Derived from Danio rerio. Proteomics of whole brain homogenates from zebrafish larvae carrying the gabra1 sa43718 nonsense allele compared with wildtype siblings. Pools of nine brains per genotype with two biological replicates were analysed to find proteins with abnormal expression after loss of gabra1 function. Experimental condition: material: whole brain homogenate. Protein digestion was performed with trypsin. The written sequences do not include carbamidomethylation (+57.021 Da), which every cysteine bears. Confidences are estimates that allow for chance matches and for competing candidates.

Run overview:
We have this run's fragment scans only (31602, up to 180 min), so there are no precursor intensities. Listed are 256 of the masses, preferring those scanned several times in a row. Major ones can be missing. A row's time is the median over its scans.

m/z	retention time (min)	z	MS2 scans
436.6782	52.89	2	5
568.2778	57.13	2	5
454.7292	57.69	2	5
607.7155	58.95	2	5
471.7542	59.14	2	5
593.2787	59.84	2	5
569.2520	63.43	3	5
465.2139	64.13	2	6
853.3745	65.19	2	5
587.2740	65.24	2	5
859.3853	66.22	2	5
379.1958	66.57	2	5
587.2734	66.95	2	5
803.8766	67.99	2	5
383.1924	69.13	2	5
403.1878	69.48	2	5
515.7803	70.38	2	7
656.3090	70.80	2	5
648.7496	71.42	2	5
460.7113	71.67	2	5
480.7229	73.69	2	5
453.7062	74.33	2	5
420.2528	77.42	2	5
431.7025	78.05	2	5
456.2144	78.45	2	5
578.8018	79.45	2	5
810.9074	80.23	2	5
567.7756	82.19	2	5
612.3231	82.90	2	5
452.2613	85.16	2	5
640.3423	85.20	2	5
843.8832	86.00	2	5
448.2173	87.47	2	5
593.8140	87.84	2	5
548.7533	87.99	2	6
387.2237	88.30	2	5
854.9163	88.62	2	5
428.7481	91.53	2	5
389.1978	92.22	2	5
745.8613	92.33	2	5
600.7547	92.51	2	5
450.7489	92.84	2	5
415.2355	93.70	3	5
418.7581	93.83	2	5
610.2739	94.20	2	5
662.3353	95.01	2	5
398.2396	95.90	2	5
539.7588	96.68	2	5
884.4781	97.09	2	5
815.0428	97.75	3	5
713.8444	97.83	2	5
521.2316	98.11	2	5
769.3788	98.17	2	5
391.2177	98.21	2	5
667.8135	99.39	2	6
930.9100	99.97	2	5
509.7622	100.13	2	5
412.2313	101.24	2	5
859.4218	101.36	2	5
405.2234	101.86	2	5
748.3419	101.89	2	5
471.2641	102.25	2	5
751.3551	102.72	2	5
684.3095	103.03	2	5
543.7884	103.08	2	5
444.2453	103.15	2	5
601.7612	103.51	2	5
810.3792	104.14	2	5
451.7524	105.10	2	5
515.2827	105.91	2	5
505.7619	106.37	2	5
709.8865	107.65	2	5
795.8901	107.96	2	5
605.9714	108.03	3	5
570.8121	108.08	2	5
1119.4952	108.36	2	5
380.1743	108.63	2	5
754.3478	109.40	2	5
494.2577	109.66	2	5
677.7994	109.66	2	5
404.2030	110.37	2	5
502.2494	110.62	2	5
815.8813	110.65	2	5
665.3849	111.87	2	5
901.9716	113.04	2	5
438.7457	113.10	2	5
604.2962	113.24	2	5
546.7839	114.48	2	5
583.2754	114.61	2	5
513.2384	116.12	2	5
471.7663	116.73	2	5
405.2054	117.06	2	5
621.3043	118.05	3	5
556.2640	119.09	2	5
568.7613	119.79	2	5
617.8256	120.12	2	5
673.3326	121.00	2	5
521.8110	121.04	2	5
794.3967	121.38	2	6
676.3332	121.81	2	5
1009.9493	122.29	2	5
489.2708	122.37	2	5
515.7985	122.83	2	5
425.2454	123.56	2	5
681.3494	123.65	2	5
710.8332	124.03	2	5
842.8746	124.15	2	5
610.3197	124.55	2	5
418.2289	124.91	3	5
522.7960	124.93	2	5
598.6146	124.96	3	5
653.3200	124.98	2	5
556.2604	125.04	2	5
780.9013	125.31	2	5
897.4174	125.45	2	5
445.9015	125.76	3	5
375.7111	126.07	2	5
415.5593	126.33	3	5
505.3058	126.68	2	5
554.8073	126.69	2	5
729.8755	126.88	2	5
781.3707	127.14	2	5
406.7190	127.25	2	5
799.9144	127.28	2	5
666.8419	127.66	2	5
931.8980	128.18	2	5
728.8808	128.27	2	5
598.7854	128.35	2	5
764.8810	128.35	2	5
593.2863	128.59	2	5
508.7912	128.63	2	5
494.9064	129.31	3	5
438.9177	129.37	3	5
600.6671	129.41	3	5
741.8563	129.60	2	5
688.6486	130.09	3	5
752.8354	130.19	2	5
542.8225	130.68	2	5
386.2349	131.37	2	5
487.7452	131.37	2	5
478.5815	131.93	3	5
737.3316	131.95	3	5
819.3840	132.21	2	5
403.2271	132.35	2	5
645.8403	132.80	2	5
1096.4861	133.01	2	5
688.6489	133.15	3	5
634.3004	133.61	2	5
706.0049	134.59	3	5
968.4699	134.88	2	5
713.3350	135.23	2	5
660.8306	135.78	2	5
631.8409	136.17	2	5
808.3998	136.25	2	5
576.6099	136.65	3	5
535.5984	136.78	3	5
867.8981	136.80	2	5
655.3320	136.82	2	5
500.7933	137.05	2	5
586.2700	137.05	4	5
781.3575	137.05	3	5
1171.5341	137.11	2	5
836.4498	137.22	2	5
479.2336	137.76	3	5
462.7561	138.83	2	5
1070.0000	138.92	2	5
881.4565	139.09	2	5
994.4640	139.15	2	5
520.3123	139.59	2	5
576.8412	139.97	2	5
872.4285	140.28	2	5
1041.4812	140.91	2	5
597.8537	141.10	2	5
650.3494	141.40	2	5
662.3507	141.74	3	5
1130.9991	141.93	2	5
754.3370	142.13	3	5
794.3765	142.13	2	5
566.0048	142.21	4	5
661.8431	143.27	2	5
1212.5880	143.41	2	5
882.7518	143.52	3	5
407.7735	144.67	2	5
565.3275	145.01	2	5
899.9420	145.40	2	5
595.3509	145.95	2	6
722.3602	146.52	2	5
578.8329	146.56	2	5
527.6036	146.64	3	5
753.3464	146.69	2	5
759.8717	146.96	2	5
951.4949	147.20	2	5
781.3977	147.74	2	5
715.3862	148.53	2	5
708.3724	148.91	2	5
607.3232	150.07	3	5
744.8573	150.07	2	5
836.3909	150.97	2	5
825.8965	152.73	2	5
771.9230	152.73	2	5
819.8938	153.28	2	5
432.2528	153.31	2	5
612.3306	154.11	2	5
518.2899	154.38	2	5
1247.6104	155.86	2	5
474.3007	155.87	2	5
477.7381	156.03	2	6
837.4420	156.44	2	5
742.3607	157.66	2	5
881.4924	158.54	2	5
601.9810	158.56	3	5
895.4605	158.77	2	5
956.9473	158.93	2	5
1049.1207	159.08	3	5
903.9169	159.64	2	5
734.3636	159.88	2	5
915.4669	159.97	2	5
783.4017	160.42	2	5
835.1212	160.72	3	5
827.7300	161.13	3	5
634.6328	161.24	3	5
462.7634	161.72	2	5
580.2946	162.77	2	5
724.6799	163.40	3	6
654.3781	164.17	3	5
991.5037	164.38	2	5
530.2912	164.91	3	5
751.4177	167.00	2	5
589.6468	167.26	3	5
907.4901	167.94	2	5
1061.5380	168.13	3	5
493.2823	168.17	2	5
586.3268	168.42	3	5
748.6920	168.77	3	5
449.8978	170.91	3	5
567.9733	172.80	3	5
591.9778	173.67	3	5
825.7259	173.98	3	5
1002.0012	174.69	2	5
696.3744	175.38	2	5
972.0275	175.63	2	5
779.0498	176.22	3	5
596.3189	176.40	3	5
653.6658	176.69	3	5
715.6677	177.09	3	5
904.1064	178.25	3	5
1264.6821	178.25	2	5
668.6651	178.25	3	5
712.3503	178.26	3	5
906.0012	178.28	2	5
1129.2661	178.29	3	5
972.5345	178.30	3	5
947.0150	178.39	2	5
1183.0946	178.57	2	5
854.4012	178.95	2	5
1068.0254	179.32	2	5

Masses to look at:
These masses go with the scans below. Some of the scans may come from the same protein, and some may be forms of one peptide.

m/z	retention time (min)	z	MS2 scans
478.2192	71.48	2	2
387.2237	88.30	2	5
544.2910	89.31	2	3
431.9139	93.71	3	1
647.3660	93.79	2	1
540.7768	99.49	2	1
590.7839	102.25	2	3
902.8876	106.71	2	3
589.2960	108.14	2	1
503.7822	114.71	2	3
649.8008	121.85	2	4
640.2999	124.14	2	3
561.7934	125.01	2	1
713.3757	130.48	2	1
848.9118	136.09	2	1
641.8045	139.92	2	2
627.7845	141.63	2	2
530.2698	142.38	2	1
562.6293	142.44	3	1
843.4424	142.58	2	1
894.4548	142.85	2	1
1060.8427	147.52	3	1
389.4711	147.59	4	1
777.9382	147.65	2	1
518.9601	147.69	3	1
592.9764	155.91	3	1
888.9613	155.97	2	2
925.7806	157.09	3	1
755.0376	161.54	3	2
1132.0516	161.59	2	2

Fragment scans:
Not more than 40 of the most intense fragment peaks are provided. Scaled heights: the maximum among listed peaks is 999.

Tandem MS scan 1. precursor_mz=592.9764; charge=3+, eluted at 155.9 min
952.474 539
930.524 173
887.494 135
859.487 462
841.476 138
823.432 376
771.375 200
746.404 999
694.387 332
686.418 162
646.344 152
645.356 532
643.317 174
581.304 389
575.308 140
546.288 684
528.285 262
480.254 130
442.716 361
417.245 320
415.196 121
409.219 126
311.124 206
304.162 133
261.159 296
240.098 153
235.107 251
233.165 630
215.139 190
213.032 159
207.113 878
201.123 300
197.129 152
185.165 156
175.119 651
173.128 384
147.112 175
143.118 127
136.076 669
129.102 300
Peak identities:
mz,ion
746.404,y6
546.288,y4
175.119,y1
233.165,a2
645.356,y5
859.487,y7
173.128,int TV-CO
417.245,y3
201.123,int TV
261.159,b2
215.139,int LT
930.524,y8
197.129,int LT-H2O
841.476,y7-H2O
304.162,y2
Proposed peptides:
1) FLEQQNSALTVEIER (0.99)
Protein: Desmin (desma, F1R8W4)

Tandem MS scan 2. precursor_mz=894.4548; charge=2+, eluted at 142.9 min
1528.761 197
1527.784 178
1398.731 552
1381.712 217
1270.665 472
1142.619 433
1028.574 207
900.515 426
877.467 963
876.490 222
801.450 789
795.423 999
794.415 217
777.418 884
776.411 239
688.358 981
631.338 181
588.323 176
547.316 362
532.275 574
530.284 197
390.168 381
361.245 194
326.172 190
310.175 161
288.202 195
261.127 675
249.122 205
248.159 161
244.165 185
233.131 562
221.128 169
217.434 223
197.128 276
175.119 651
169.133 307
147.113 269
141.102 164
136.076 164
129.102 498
Peak identities:
mz,ion
688.358,y6
801.450,y7
261.127,b2
175.119,y1
532.275,y4
233.131,a2
1398.731,y12
1270.665,y11
1142.619,y10
900.515,y8
390.168,b3
197.128,b2-CH4SO
1381.712,y12-NH3
1028.574,y9
326.172,b3-CH4SO
631.338,y5
1527.784,y13
Proposed peptides:
1) M(ox)LEQQNQVLGVEVER (0.99)
Protein: a variant or close relative of Desmin (desma, F1R8W4)

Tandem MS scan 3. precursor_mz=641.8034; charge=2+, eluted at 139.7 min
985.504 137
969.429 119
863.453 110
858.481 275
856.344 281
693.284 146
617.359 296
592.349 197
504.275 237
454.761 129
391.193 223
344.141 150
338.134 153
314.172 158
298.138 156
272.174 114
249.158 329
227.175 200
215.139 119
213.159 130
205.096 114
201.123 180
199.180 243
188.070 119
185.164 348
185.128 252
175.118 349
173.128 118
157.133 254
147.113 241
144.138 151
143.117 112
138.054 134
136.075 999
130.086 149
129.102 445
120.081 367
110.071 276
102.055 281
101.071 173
Peak identities:
mz,ion
136.075,Y immonium
175.118,y1
102.055,E immonium
856.344,y6
157.133,a2
185.128,b2
314.172,b3
693.284,y5
969.429,y7
Proposed peptides:
1) IAELYEEEMR (0.99)
Protein: Desmin (desma, F1R8W4)

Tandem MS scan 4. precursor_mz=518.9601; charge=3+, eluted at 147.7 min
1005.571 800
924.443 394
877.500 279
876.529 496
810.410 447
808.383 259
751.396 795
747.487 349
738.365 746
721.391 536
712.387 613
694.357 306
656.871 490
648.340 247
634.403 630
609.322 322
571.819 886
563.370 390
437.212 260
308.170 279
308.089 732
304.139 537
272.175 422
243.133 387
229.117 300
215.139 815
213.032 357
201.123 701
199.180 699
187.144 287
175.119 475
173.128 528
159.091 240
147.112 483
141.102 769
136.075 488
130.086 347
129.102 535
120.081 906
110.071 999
Peak identities:
mz,ion
110.071,H immonium
120.081,F immonium
571.819,y9++
215.139,a2
1005.571,y8
634.403,y5
712.387,y12-H2O++
721.391,y12++
129.102,y1-H2O
876.529,y7
656.871,y11++
147.112,y1
563.370,y4
243.133,b2
747.487,y6
130.086,y1-NH3
308.170,int GLH
437.212,int EGLH
808.383,b7
Proposed peptides:
1) IEGLHEEIAFLRK (0.99)
Protein: Desmin (desma, F1R8W4)

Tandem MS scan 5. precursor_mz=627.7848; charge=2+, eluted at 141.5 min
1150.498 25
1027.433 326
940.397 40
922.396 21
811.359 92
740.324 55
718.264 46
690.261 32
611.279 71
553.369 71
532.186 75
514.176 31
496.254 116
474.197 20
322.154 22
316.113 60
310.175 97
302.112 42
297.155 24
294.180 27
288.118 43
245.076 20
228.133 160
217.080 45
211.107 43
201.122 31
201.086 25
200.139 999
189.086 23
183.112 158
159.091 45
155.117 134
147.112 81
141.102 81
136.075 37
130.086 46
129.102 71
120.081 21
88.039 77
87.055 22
Peak identities:
mz,ion
200.139,a2
1027.433,y8
228.133,b2
183.112,int IS-H2O
496.254,y3
310.175,y2
811.359,y6
147.112,y1
88.039,D immonium
129.102,y1-H2O
611.279,y4
316.113,int AED
740.324,y5
130.086,y1-NH3
159.091,W immonium
217.080,int SE
288.118,int SEA
211.107,b2-NH3
302.112,int DW
940.397,y7
136.075,Y immonium
201.122,int IS
201.086,int EA
297.155,b3-H2O
189.086,int SE-CO
87.055,a1
922.396,y7-H2O
245.076,int ED
Proposed peptides:
1) NISEAEDWYK (0.99)
Protein: Desmin (desma, F1R8W4)

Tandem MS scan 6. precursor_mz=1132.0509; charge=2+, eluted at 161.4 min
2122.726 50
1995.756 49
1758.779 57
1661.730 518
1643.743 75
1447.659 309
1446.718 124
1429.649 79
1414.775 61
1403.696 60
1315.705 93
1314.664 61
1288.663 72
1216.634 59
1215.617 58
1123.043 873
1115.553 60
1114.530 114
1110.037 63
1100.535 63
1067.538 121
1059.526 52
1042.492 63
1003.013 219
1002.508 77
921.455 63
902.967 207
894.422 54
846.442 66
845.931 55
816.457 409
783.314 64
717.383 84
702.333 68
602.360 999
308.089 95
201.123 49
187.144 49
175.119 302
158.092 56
Peak identities:
mz,ion
602.360,y6
1123.043,prec-H2O++
1661.730,b15
816.457,y8
1447.659,b13
175.119,y1
1003.013,y19++
902.967,y17++
1446.718,y14-NH3
1067.538,y20++
717.383,y7
1429.649,b13-H2O
1002.508,y10
1643.743,b15-H2O
1288.663,y12-NH3
783.314,b7-NH3
158.092,y1-NH3
845.931,y16++
201.123,int LS
Proposed peptides:
1) EEAENNLSAFRADVDAATLAR (0.90)
Protein: Desmin (desma, F1R8W4)

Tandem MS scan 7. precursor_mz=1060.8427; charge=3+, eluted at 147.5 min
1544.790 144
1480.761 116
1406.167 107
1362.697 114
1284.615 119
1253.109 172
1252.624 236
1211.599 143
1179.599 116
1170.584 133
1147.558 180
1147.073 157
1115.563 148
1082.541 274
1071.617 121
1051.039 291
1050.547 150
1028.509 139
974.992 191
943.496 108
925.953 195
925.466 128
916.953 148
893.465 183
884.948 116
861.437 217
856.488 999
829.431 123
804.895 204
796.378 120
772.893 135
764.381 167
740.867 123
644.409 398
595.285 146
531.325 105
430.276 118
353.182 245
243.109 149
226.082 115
Peak identities:
mz,ion
856.488,y8
644.409,y6
1082.541,y19++
353.182,b3-H2O
861.437,y15++
804.895,y14++
974.992,y17++
1147.073,y20++
243.109,int QN
916.953,y16-NH3++
595.285,b5-H2O
925.466,y16++
740.867,y13++
1071.617,y10
796.378,y14-NH3++
1284.615,y22++
430.276,y4
531.325,y5
Proposed peptides:
1) ELQNQM(ox)QESQVQIQM(diox)DMSKPDLTAALR (0.50)
2) ELQNQM(ox)QESQVQIQMDM(diox)SKPDLTAALR (0.40)
Same sequence; the site is what is uncertain.
Protein: Desmin (desma, F1R8W4)

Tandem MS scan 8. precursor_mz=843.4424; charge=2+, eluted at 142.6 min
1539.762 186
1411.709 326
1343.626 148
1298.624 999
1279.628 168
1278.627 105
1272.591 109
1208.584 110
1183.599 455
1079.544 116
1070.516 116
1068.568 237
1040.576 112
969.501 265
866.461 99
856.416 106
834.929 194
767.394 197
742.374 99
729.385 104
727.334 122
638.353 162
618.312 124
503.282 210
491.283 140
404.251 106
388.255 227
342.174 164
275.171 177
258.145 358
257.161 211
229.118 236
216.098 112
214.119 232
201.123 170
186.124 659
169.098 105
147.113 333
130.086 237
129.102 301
Peak identities:
mz,ion
1298.624,b11
1183.599,b10
258.145,y2-NH3
147.113,y1
1411.709,b12
129.102,y1-H2O
969.501,b8
1068.568,b9
130.086,y1-NH3
229.118,b2
388.255,y3
257.161,y2-H2O
503.282,y4
834.929,prec-NH3++
1539.762,b13
275.171,y2
201.123,a2
618.312,y5
1040.576,a9
856.416,b7
729.385,y12++
742.374,b6
Proposed peptides:
1) VEIERDNLVDDLQK (0.99)
Protein: Desmin (desma, F1R8W4)
Probable second peptide in the scan: NVQAEEM(ox)VEFSSGLK/2 at m/z 842.40, with b2 214.119, y4 404.251, y5 491.283, y6 638.353, y7 767.394, y8 866.461

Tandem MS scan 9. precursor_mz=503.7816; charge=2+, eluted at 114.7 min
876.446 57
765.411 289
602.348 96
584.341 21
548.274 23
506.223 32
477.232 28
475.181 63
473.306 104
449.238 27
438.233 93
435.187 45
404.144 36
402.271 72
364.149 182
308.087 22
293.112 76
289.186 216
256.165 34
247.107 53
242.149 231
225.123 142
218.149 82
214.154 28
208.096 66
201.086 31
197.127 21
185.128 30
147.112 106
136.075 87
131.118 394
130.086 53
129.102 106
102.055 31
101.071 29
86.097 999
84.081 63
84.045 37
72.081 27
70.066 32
Peak identities:
mz,ion
86.097,L/I immonium
765.411,y7
242.149,b2
289.186,y3
364.149,int YEA
225.123,b2-NH3
147.112,y1
129.102,y1-H2O
473.306,y5
602.348,y6
438.233,y8-H2O++
136.075,Y immonium
218.149,y2
293.112,int YE
402.271,y4
84.081,K-NH3 immonium
876.446,y8-NH3
130.086,y1-NH3
84.045,E-H2O immonium
256.165,int AIA
201.086,int EA
102.055,E immonium
185.128,int AI
101.071,Q immonium
214.154,a2
477.232,int YEAI
584.341,y6-H2O
Proposed peptides:
1) LQYEAIAAK (0.99)
Protein: Desmin (desma, F1R8W4)

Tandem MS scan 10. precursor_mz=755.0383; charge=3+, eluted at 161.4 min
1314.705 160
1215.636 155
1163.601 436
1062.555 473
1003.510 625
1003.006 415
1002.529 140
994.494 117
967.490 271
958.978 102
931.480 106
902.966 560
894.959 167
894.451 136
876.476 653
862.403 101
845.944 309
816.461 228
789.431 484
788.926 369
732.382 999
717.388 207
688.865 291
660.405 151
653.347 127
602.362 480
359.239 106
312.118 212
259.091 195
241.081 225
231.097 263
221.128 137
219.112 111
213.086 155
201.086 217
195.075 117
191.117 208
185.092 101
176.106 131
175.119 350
The same neutral mass as scan 6, at another charge and at about the same time. Shared peaks include scan 6's y1, y6, y7, y8, y10, y16++, y17++ and y19++.
Peak identities:
mz,ion
732.382,y14++
1003.510,y19++ isotope
902.966,y17++
789.431,y15++ isotope
602.362,y6
1003.006,y19++
788.926,y15++
175.119,y1
845.944,y16++
688.865,y13++
967.490,y18++
231.097,a2
816.461,y8
241.081,b2-H2O
201.086,int EA
312.118,b3-H2O
191.117,int AF-CO
717.388,y7
259.091,b2
894.959,y17-NH3++ isotope
1002.529,y10
894.451,y17-NH3++
653.347,y12++
994.494,y19-NH3++
219.112,int AF
359.239,y3
931.480,y9
958.978,y18-NH3++
Proposed peptides:
1) EEAENNLSAFRADVDAATLAR (0.99)
Protein: Desmin (desma, F1R8W4)

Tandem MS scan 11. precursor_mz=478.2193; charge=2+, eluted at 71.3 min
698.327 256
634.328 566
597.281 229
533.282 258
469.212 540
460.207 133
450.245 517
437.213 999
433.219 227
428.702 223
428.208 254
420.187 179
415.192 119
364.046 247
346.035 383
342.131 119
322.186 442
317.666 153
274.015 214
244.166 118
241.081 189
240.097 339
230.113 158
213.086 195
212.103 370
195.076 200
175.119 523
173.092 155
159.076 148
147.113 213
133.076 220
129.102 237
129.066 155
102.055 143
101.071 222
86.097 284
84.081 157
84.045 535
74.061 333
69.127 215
Peak identities:
mz,ion
634.328,y5-CH4SO
469.212,prec-H2O++
84.045,E-H2O immonium
175.119,y1
450.245,y3
322.186,y2
240.097,b2-H2O
74.061,T immonium
533.282,y4-CH4SO
698.327,y5
597.281,y4
433.219,y3-NH3
101.071,a1
241.081,b2-NH3
230.113,a2
102.055,E immonium
342.131,b3-NH3
Proposed peptides:
1) QETM(ox)QFR (0.99)
Protein: Desmin (desma, F1R8W4)

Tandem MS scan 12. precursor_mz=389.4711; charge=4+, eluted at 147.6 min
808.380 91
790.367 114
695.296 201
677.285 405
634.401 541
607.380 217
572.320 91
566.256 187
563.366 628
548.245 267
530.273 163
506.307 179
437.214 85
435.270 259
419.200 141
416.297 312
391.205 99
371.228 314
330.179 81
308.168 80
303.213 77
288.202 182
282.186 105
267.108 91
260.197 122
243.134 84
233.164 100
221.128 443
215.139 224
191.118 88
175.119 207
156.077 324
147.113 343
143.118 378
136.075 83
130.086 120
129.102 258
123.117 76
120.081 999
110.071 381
Same neutral mass as scan 4, at another charge and at about the same time. Recurring here: scan 4's b2, b7, y1, y4 and y5.
Peak identities:
mz,ion
120.081,F immonium
563.366,y4
634.401,y5
110.071,H immonium
147.113,y1
416.297,y3
129.102,y1-H2O
215.139,a2
130.086,y1-NH3
790.367,b7-H2O
282.186,y4++
267.108,int HE
808.380,b7
437.214,int EGLH
243.134,b2
308.168,int GLH
303.213,y2
Proposed peptides:
1) IEGLHEEIAFLRK (0.99)
Protein: Desmin (desma, F1R8W4)

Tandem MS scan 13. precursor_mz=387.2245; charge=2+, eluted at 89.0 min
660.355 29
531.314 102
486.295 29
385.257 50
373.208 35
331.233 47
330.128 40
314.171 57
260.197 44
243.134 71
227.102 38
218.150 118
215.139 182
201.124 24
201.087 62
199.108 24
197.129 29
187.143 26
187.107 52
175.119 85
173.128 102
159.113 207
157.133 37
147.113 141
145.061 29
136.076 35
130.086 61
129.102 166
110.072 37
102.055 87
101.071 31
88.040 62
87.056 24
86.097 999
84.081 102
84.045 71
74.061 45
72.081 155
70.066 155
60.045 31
Peak identities:
mz,ion
86.097,L/I immonium
215.139,a2
129.102,y1-H2O
147.113,y1
218.150,y2
84.081,K-NH3 immonium
531.314,y5
102.055,E immonium
84.045,E-H2O immonium
243.134,b2
201.087,int EA
130.086,y1-NH3
314.171,b3
331.233,y3
330.128,int EAE
660.355,y6
201.124,y2-NH3
Proposed peptides:
1) LEAEIAK (0.99)
Protein: Desmin (desma, F1R8W4)

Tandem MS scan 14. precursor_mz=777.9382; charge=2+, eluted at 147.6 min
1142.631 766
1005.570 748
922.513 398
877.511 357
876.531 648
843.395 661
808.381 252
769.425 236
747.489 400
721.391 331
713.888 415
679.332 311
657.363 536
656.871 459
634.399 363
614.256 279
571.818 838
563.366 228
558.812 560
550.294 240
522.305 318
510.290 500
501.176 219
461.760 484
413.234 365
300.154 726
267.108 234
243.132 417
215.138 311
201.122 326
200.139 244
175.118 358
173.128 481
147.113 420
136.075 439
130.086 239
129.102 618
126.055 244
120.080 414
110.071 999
The same neutral mass as scan 4, at another charge and at about the same time. Recurring here: that scan's y4, y5, y6, y7, y8, y9++, y11++ and y12++.
Peak identities:
mz,ion
110.071,H immonium
571.818,y9++
1142.631,y9
1005.570,y8
300.154,b3
876.531,y7
129.102,y1-H2O
656.871,y11++
147.113,y1
243.132,b2
120.080,F immonium
747.489,y6
413.234,b4
634.399,y5
721.391,y12++
522.305,a5
215.138,a2
679.332,b6
808.381,b7
550.294,b5
130.086,y1-NH3
769.425,prec-NH3++
267.108,int HE
563.366,y4
Proposed peptides:
1) IEGLHEEIAFLRK (0.99)
Protein: Desmin (desma, F1R8W4)

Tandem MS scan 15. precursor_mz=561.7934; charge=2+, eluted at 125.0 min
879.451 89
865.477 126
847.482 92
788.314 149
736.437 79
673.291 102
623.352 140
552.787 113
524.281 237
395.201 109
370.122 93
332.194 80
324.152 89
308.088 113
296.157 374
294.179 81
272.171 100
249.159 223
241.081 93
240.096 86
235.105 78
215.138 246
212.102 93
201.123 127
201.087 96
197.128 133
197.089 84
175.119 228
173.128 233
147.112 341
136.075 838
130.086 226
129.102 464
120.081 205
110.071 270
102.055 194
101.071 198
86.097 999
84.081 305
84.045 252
Peak identities:
mz,ion
86.097,L/I immonium
136.075,Y immonium
84.045,E-H2O immonium
524.281,y4
175.119,y1
101.071,a1
102.055,E immonium
623.352,y5
865.477,y7
552.787,prec-H2O++
370.122,b3-NH3
241.081,b2-NH3
240.096,b2-H2O
736.437,y6
Proposed peptides:
1) QEELVYSVR (0.99)
Protein: Methyl-CpG-binding domain protein 3b isoform X1 (mbd3b, A0AC58IDT6)

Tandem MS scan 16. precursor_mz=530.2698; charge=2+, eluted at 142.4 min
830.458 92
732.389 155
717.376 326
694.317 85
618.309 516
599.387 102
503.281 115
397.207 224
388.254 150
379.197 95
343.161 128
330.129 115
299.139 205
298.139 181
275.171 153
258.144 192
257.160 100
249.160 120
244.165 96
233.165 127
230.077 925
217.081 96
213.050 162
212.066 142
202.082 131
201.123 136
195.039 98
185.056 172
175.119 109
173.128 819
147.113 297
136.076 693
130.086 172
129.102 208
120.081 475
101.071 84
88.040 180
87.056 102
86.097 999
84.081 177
Relative to scan 8, the neutral mass is about 626.35 Da lighter. Recurring here: scan 8's y1, y2, y3, y4 and y5. Shifted by that mass: that scan's b7 to 230.077 (b2 here), b8 to 343.161 (b3 here).
Peak identities:
mz,ion
86.097,L/I immonium
230.077,b2
618.309,y5
717.376,y6
147.113,y1
129.102,y1-H2O
258.144,y2-NH3
88.040,a1
84.081,K-NH3 immonium
130.086,y1-NH3
213.050,b2-NH3
275.171,y2
388.254,y3
212.066,b2-H2O
202.082,a2
343.161,b3
330.129,int VDD
503.281,y4
87.056,N immonium
257.160,y2-H2O
830.458,y7
101.071,Q immonium
Proposed peptides:
1) DNLVDDLQK (0.99)
Protein: Desmin (desma, F1R8W4)

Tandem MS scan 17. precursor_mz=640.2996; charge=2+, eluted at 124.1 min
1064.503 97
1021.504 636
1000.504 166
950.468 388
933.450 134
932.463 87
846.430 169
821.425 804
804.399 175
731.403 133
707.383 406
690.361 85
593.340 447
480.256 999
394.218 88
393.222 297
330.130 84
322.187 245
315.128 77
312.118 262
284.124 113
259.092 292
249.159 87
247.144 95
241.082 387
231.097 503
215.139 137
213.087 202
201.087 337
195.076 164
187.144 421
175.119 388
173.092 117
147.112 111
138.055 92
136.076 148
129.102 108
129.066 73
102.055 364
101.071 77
Peak identities:
mz,ion
480.256,y4
821.425,y7
1021.504,y9
231.097,a2
593.340,y5
707.383,y6
175.119,y1
950.468,y8
241.082,b2-H2O
102.055,a1
201.087,int EA
393.222,y3
259.092,b2
312.118,b3-H2O
322.187,y2
804.399,y7-NH3
933.450,y8-NH3
173.092,int EA-CO
932.463,y8-H2O
690.361,y6-NH3
330.130,b3
315.128,int AEN
Proposed peptides:
1) EEAENNLSAFR (0.99)
Protein: Desmin (desma, F1R8W4)

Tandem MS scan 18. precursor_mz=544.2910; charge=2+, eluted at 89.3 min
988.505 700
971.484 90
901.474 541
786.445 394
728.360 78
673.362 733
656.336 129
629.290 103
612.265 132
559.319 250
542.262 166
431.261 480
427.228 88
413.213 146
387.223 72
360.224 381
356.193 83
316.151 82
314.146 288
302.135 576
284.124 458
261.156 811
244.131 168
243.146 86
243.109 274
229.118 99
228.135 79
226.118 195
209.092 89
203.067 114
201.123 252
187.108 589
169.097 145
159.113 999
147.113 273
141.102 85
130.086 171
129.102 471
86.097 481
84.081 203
Peak identities:
mz,ion
159.113,a2
261.156,y2
673.362,y6
988.505,y9
187.108,b2
302.135,b3
901.474,y8
86.097,L/I immonium
431.261,y4
129.102,y1-H2O
284.124,b3-H2O
786.445,y7
360.224,y3
314.146,int NQA
243.109,int NQ
147.113,y1
201.123,int DL-CO
559.319,y5
84.081,K-NH3 immonium
130.086,y1-NH3
244.131,y2-NH3
413.213,int NQAV
169.097,b2-H2O
656.336,y6-NH3
203.067,int SD
229.118,int DL
971.484,y9-NH3
427.228,int LNQA
243.146,y2-H2O
356.193,int LNQ
316.151,int SDL
228.135,int LN
728.360,b7
Proposed peptides:
1) VSDLNQAVNK (0.99)
Protein: Desmin (desma, F1R8W4)

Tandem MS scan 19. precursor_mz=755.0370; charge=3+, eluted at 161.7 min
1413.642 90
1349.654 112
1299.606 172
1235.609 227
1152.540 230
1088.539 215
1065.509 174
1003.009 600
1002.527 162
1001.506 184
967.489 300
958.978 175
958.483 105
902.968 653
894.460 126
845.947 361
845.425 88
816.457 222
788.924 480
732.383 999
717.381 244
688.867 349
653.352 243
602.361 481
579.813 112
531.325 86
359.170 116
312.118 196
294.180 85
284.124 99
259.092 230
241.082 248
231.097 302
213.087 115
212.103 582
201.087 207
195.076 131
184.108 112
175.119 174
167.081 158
Same neutral mass as scan 6, in a different charge state and at about the same time. Recurring here: scan 6's y1, y6, y8, y10, y16++, y17++ and y19++.
Peak identities:
mz,ion
732.383,y14++
902.968,y17++
1003.009,y19++
602.361,y6
788.924,y15++
845.947,y16++
688.867,y13++
231.097,a2
967.489,y18++
241.082,b2-H2O
653.352,y12++
259.092,b2
816.457,y8
201.087,int EA
312.118,b3-H2O
958.978,y18-NH3++
175.119,y1
1002.527,y10
894.460,y17-NH3++
579.813,y11++
958.483,y18-H2O++
531.325,y5
Proposed peptides:
1) EEAENNLSAFRADVDAATLAR (0.99)
Protein: Desmin (desma, F1R8W4)

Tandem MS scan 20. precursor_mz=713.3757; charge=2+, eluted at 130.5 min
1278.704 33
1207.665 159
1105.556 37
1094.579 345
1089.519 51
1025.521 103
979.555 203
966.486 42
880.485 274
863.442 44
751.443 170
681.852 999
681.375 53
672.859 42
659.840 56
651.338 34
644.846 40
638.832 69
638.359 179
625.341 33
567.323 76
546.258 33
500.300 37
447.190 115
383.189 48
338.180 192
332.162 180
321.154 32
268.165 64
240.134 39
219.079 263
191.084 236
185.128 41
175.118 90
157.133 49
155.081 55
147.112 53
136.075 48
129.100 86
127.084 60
Peak identities:
mz,ion
1094.579,y9
880.485,y7
219.079,b2
191.084,a2
979.555,y8
332.162,b3
638.359,y5
751.443,y6
1207.665,y10
447.190,b4
567.323,y4
268.165,b3-CH4SO
155.081,b2-CH4SO
147.112,y1
681.375,prec-CH4SO++
157.133,int AL-CO
383.189,b4-CH4SO
136.075,Y immonium
185.128,int AL
546.258,b5
1278.704,y11
Proposed peptides:
1) M(ox)ALDVEIATYRK (0.99)
Protein: Desmin (desma, F1R8W4)

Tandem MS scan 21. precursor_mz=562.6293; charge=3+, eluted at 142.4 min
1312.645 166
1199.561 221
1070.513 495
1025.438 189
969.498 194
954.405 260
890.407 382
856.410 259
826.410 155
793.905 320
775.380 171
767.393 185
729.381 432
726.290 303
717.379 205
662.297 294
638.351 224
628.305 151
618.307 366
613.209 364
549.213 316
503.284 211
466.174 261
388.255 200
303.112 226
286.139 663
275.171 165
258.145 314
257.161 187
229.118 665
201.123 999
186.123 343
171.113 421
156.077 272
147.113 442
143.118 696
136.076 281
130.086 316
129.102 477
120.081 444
The same neutral mass as scan 8, at another charge and at about the same time. Shared peaks include that scan's b7, b8, y1, y2, y3, y4, y5 and y12++.
Peak identities:
mz,ion
201.123,a2
229.118,b2
129.102,y1-H2O
147.113,y1
729.381,y12++
618.307,y5
793.905,y13++
130.086,y1-NH3
258.145,y2-NH3
856.410,b7
503.284,y4
717.379,y6
388.255,y3
969.498,b8
257.161,y2-H2O
275.171,y2
Proposed peptides:
1) VEIERDNLVDDLQK (0.99)
Protein: Desmin (desma, F1R8W4)

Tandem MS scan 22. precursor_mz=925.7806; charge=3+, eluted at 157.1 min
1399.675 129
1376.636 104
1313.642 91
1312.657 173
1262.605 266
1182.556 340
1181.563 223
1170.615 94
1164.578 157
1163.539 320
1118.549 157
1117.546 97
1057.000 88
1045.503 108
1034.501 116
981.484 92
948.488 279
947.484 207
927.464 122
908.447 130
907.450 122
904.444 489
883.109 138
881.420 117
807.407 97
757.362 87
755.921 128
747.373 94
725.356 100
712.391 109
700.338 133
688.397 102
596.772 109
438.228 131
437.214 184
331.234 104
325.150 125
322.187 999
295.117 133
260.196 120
Peak identities:
mz,ion
322.187,int LAH
904.444,prec-CH4SO+++
1163.539,y11
1262.605,y12
437.214,int AHVE
1312.657,b12-CH4SO
700.338,y13++
1399.675,y13
260.196,y2
1034.501,y10
712.391,b6
596.772,b10++
1045.503,b9
1376.636,b12
331.234,y3
1057.000,b19-NH3++
757.362,b13++
Proposed peptides:
1) RLEEALM(ox)ADM(ox)LAHVEETASEGEALK (0.90)
Protein: Methyl-CpG-binding domain protein 3b isoform X1 (mbd3b, A0AC58IDT6)

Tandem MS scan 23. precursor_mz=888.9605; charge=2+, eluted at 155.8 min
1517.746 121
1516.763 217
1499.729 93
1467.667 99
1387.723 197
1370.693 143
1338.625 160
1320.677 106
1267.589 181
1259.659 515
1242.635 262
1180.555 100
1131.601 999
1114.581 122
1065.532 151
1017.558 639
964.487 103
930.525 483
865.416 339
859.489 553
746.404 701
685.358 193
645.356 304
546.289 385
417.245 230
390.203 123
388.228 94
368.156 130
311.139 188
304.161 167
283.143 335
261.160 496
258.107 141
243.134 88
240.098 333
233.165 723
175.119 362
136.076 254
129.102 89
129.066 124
Same neutral mass as scan 1, at another charge and at about the same time. Shared peaks include that scan's y1, y2, y3, y4, y5, y6, y7 and y8.
Peak identities:
mz,ion
1131.601,y10
233.165,a2
746.404,y6
1017.558,y9
859.489,y7
1259.659,y11
261.160,b2
930.525,y8
546.289,y4
175.119,y1
240.098,int EQ-H2O
645.356,y5
1242.635,y11-NH3
417.245,y3
1516.763,y13
1387.723,y12
685.358,y12-H2O++
304.161,y2
1370.693,y12-NH3
258.107,int EQ
390.203,b3
1114.581,y10-NH3
1499.729,y13-NH3
243.134,int LE
Proposed peptides:
1) FLEQQNSALTVEIER (0.99)
Protein: Desmin (desma, F1R8W4)

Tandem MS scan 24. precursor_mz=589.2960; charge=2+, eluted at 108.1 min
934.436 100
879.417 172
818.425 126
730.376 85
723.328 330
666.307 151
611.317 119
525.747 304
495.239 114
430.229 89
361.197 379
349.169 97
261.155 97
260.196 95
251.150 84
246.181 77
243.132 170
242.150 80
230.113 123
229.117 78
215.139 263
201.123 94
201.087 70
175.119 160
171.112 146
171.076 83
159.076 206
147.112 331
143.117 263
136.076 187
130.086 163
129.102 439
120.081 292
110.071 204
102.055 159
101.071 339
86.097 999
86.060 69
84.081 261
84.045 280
Peak identities:
mz,ion
86.097,L/I immonium
129.102,y1-H2O
101.071,Q immonium
147.112,y1
723.328,y7
84.045,Q-NH3 immonium
143.117,a2
84.081,K-NH3 immonium
136.076,Y immonium
879.417,y9
130.086,y1-NH3
666.307,y6
171.112,b2
495.239,y10-H2O++
349.169,y3
Proposed peptides:
1) GLQGVGPGYSDK (0.99)
Protein: a variant or close relative of Methyl-CpG-binding domain protein 3b isoform X1 (mbd3b, A0AC58IDT6)

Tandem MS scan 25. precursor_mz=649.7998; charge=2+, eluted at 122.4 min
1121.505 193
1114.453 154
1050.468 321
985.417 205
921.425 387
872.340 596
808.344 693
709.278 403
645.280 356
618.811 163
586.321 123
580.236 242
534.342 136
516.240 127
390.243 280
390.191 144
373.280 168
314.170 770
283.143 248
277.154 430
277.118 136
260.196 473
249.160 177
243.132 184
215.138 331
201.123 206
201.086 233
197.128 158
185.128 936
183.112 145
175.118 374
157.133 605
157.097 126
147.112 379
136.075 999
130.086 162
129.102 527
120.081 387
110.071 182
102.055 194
Against scan 3, this peptide measures about 15.99 Da heavier. The peaks in common include that scan's b2, b3 and y1. Moved by the same mass: scan 3's y5 to 709.278, y6 to 872.340, y7 to 985.417.
Peak identities:
mz,ion
136.075,Y immonium
185.128,b2
314.170,b3
808.344,y6-CH4SO
157.133,a2
872.340,y6
277.154,int LY
709.278,y5
921.425,y7-CH4SO
175.118,y1
645.280,y5-CH4SO
215.138,int EL-CO
1050.468,y8-CH4SO
580.236,y4
201.086,int AE
985.417,y7
102.055,E immonium
1121.505,y9-CH4SO
243.132,int EL
249.160,int LY-CO
1114.453,y8
516.240,y4-CH4SO
Proposed peptides:
1) IAELYEEEM(ox)R (0.99)
Protein: Desmin (desma, F1R8W4)

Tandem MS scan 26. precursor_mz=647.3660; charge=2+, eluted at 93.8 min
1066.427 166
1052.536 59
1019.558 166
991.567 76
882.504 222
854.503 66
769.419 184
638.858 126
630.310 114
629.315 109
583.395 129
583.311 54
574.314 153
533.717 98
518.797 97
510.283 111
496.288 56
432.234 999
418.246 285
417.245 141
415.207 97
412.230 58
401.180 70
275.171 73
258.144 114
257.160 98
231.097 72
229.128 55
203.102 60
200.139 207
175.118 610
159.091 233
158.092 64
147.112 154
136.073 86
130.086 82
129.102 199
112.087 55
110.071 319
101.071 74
Peak identities:
mz,ion
110.071,H immonium
882.504,b7
129.102,y1-H2O
769.419,b6
1019.558,b8
147.112,y1
574.314,b9++
638.858,prec-NH3++
258.144,y2-NH3
510.283,b8++
257.160,y2-H2O
130.086,y1-NH3
991.567,a8
101.071,Q immonium
275.171,y2
854.503,a7
412.230,y3
112.087,R-NH3 immonium
Proposed peptides:
1) LRLQEEIHQK (0.90)
Protein: Desmin (desma, F1R8W4)

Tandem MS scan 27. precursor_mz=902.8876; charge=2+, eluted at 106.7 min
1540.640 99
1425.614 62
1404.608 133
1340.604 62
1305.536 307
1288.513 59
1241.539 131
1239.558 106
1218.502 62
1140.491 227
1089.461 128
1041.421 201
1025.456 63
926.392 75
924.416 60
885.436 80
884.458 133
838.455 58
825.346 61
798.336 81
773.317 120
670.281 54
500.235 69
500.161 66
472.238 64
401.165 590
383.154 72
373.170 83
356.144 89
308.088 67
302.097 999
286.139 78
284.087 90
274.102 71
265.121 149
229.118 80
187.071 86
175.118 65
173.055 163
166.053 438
Peak identities:
mz,ion
302.097,b3
401.165,b4
166.053,y1
1305.536,y11
173.055,b2
265.121,y2
1404.608,y12
1241.539,y11-CH4SO
1089.461,y9
773.317,y6
1540.640,b14
284.087,b3-H2O
187.071,int GE
373.170,a4
229.118,int EV
286.139,int GEV
383.154,b4-H2O
274.102,a3
500.235,b5
472.238,a5
1025.456,y9-CH4SO
1340.604,y12-CH4SO
1218.502,y10
1425.614,b13
1288.513,y11-NH3
Proposed peptides:
1) DGEVVSESTQHQQDVM(ox) (0.99)
Protein: Desmin (desma, F1R8W4)

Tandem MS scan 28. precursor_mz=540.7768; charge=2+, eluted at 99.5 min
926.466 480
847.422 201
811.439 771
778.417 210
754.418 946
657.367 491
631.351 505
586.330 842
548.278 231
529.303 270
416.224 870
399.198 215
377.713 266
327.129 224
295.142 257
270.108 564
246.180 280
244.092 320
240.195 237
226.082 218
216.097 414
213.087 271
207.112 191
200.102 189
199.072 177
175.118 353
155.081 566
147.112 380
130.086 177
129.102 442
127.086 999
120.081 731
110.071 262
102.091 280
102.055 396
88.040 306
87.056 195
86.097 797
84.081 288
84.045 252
Peak identities:
mz,ion
120.081,F immonium
631.351,y7
216.097,b3
175.118,y1
778.417,y8
Proposed peptides:
1) ASGSFGGGSVVR (0.90)
Protein: Desmin (desma, F1R8W4)

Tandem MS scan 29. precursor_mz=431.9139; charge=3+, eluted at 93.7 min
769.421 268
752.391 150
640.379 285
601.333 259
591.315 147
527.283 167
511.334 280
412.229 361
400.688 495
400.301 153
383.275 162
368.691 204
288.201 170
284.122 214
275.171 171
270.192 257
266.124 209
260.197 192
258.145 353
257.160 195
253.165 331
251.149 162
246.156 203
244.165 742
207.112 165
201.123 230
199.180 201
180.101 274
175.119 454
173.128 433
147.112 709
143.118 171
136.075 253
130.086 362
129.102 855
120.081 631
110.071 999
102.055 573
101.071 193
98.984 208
The same neutral mass as scan 26, in a different charge state and at about the same time. The peaks in common include scan 26's b6, y1, y2 and y3.
Peak identities:
mz,ion
110.071,H immonium
129.102,y1-H2O
147.112,y1
102.055,E immonium
130.086,y1-NH3
412.229,y3
258.145,y2-NH3
253.165,b2-NH3
640.379,b5
511.334,b4
769.421,b6
270.192,b2
257.160,y2-H2O
101.071,Q immonium
275.171,y2
383.275,b3
752.391,b6-NH3
Proposed peptides:
1) LRLQEEIHQK (0.99)
Protein: Desmin (desma, F1R8W4)

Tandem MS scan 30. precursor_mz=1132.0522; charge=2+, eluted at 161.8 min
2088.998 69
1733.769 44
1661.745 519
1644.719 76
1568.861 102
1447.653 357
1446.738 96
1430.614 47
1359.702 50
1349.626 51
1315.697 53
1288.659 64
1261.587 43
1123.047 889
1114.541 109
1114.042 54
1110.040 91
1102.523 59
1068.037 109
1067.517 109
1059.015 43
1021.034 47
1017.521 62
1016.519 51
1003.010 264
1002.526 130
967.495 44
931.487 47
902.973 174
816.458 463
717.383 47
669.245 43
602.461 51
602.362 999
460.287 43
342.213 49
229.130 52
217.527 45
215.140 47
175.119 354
The same neutral mass as scan 19, in a different charge state and at about the same time. Recurring here: scan 19's y1, y6, y8, y10, y17++, y18++ and y19++.
Peak identities:
mz,ion
602.362,y6
1123.047,prec-H2O++
1661.745,b15
816.458,y8
1447.653,b13
175.119,y1
1003.010,y19++
902.973,y17++
1002.526,y10
1067.517,y20++
1446.738,y14-NH3
1644.719,b15-NH3
2088.998,b20
1288.659,y12-NH3
229.130,y2-NH3
1359.702,y13-NH3
342.213,y3-NH3
717.383,y7
931.487,y9
215.140,int TL
1430.614,b13-NH3
967.495,y18++
460.287,y4
1059.015,y20-NH3++
1261.587,b11
669.245,b6-H2O
Proposed peptides:
1) EEAENNLSAFRADVDAATLAR (0.99)
Protein: Desmin (desma, F1R8W4)

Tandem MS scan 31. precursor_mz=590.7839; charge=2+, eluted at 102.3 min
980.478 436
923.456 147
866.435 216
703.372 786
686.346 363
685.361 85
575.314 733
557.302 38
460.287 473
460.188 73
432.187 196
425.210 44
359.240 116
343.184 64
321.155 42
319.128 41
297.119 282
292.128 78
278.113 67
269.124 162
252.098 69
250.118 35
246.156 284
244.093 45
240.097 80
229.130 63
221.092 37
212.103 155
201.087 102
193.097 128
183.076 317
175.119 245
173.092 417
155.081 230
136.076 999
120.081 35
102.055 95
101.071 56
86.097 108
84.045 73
Peak identities:
mz,ion
136.076,Y immonium
703.372,y6
575.314,y5
460.287,y4
980.478,y9
173.092,a2
686.346,y6-NH3
183.076,b2-H2O
246.156,y2
297.119,b4-H2O
175.119,y1
866.435,y7
923.456,y8
193.097,int GY-CO
359.240,y3
86.097,L/I immonium
201.087,b2
102.055,a1
685.361,y6-H2O
240.097,b3-H2O
292.128,int YQ
84.045,E-H2O immonium
278.113,int GGY
343.184,y6-H2O++
229.130,y2-NH3
101.071,Q immonium
244.093,int QD
425.210,y7-NH3++
557.302,y5-H2O
221.092,int GY
Proposed peptides:
1) EAGGYQDTIAR (0.99)
Protein: Desmin (desma, F1R8W4)

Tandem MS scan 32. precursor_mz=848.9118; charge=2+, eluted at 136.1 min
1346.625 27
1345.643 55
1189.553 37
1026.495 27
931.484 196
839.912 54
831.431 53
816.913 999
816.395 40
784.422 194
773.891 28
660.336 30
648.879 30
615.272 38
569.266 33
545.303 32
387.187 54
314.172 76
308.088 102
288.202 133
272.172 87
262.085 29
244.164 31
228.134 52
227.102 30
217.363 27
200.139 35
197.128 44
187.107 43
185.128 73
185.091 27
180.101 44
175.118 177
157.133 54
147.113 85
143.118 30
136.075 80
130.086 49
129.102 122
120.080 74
Against scan 25, this peptide measures about 398.22 Da heavier. The peaks in common include scan 25's b2, b3 and y1.
Peak identities:
mz,ion
816.913,prec-CH4SO++
175.118,y1
288.202,y2
136.075,Y immonium
314.172,b3
185.128,b2
157.133,a2
839.912,prec-H2O++
Proposed peptides:
1) IAELYEEEM(ox)RELR (0.90)
Protein: Desmin (desma, F1R8W4)

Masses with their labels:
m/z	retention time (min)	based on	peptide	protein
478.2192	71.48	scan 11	QETM(ox)QFR	desma
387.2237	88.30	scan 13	LEAEIAK	desma
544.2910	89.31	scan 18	VSDLNQAVNK	desma
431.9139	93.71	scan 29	LRLQEEIHQK	desma
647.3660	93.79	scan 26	LRLQEEIHQK	desma
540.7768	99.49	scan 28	ASGSFGGGSVVR	desma
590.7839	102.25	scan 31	EAGGYQDTIAR	desma
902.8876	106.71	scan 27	DGEVVSESTQHQQDVM(ox)	desma
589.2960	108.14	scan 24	GLQGVGPGYSDK	a variant or close relative of mbd3b
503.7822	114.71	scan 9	LQYEAIAAK	desma
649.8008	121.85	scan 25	IAELYEEEM(ox)R	desma
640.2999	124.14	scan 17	EEAENNLSAFR	desma
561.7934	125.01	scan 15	QEELVYSVR	mbd3b
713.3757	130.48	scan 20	M(ox)ALDVEIATYRK	desma
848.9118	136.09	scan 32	IAELYEEEM(ox)RELR	desma
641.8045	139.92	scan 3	IAELYEEEMR	desma
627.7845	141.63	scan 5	NISEAEDWYK	desma
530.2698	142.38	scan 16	DNLVDDLQK	desma
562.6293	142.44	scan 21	VEIERDNLVDDLQK	desma
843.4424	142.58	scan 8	VEIERDNLVDDLQK	desma
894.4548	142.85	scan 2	M(ox)LEQQNQVLGVEVER	a variant or close relative of desma
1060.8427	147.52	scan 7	ELQNQM(ox)QESQVQIQM(diox)DMSKPDLTAALR (site uncertain)	desma
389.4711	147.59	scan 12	IEGLHEEIAFLRK	desma
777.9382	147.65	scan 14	IEGLHEEIAFLRK	desma
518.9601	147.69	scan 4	IEGLHEEIAFLRK	desma
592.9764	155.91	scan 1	FLEQQNSALTVEIER	desma
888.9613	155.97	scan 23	FLEQQNSALTVEIER	desma
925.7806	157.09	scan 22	RLEEALM(ox)ADM(ox)LAHVEETASEGEALK	mbd3b
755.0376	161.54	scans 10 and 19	EEAENNLSAFRADVDAATLAR	desma
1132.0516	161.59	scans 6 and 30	EEAENNLSAFRADVDAATLAR	desma

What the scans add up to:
- Scans 1, 2, 3, 4, 5, 6, 7, 8, 9, 10, 11, 12, 13, 14, 16, 17, 18, 19, 20, 21, 23, 25, 26, 27, 28, 29, 30, 31 and 32: 20 peptides of Desmin (desma, F1R8W4) or of its close relatives.
- Scans 15, 22 and 24: 3 peptides of Methyl-CpG-binding domain protein 3b isoform X1 (mbd3b, A0AC58IDT6) or of its close relatives.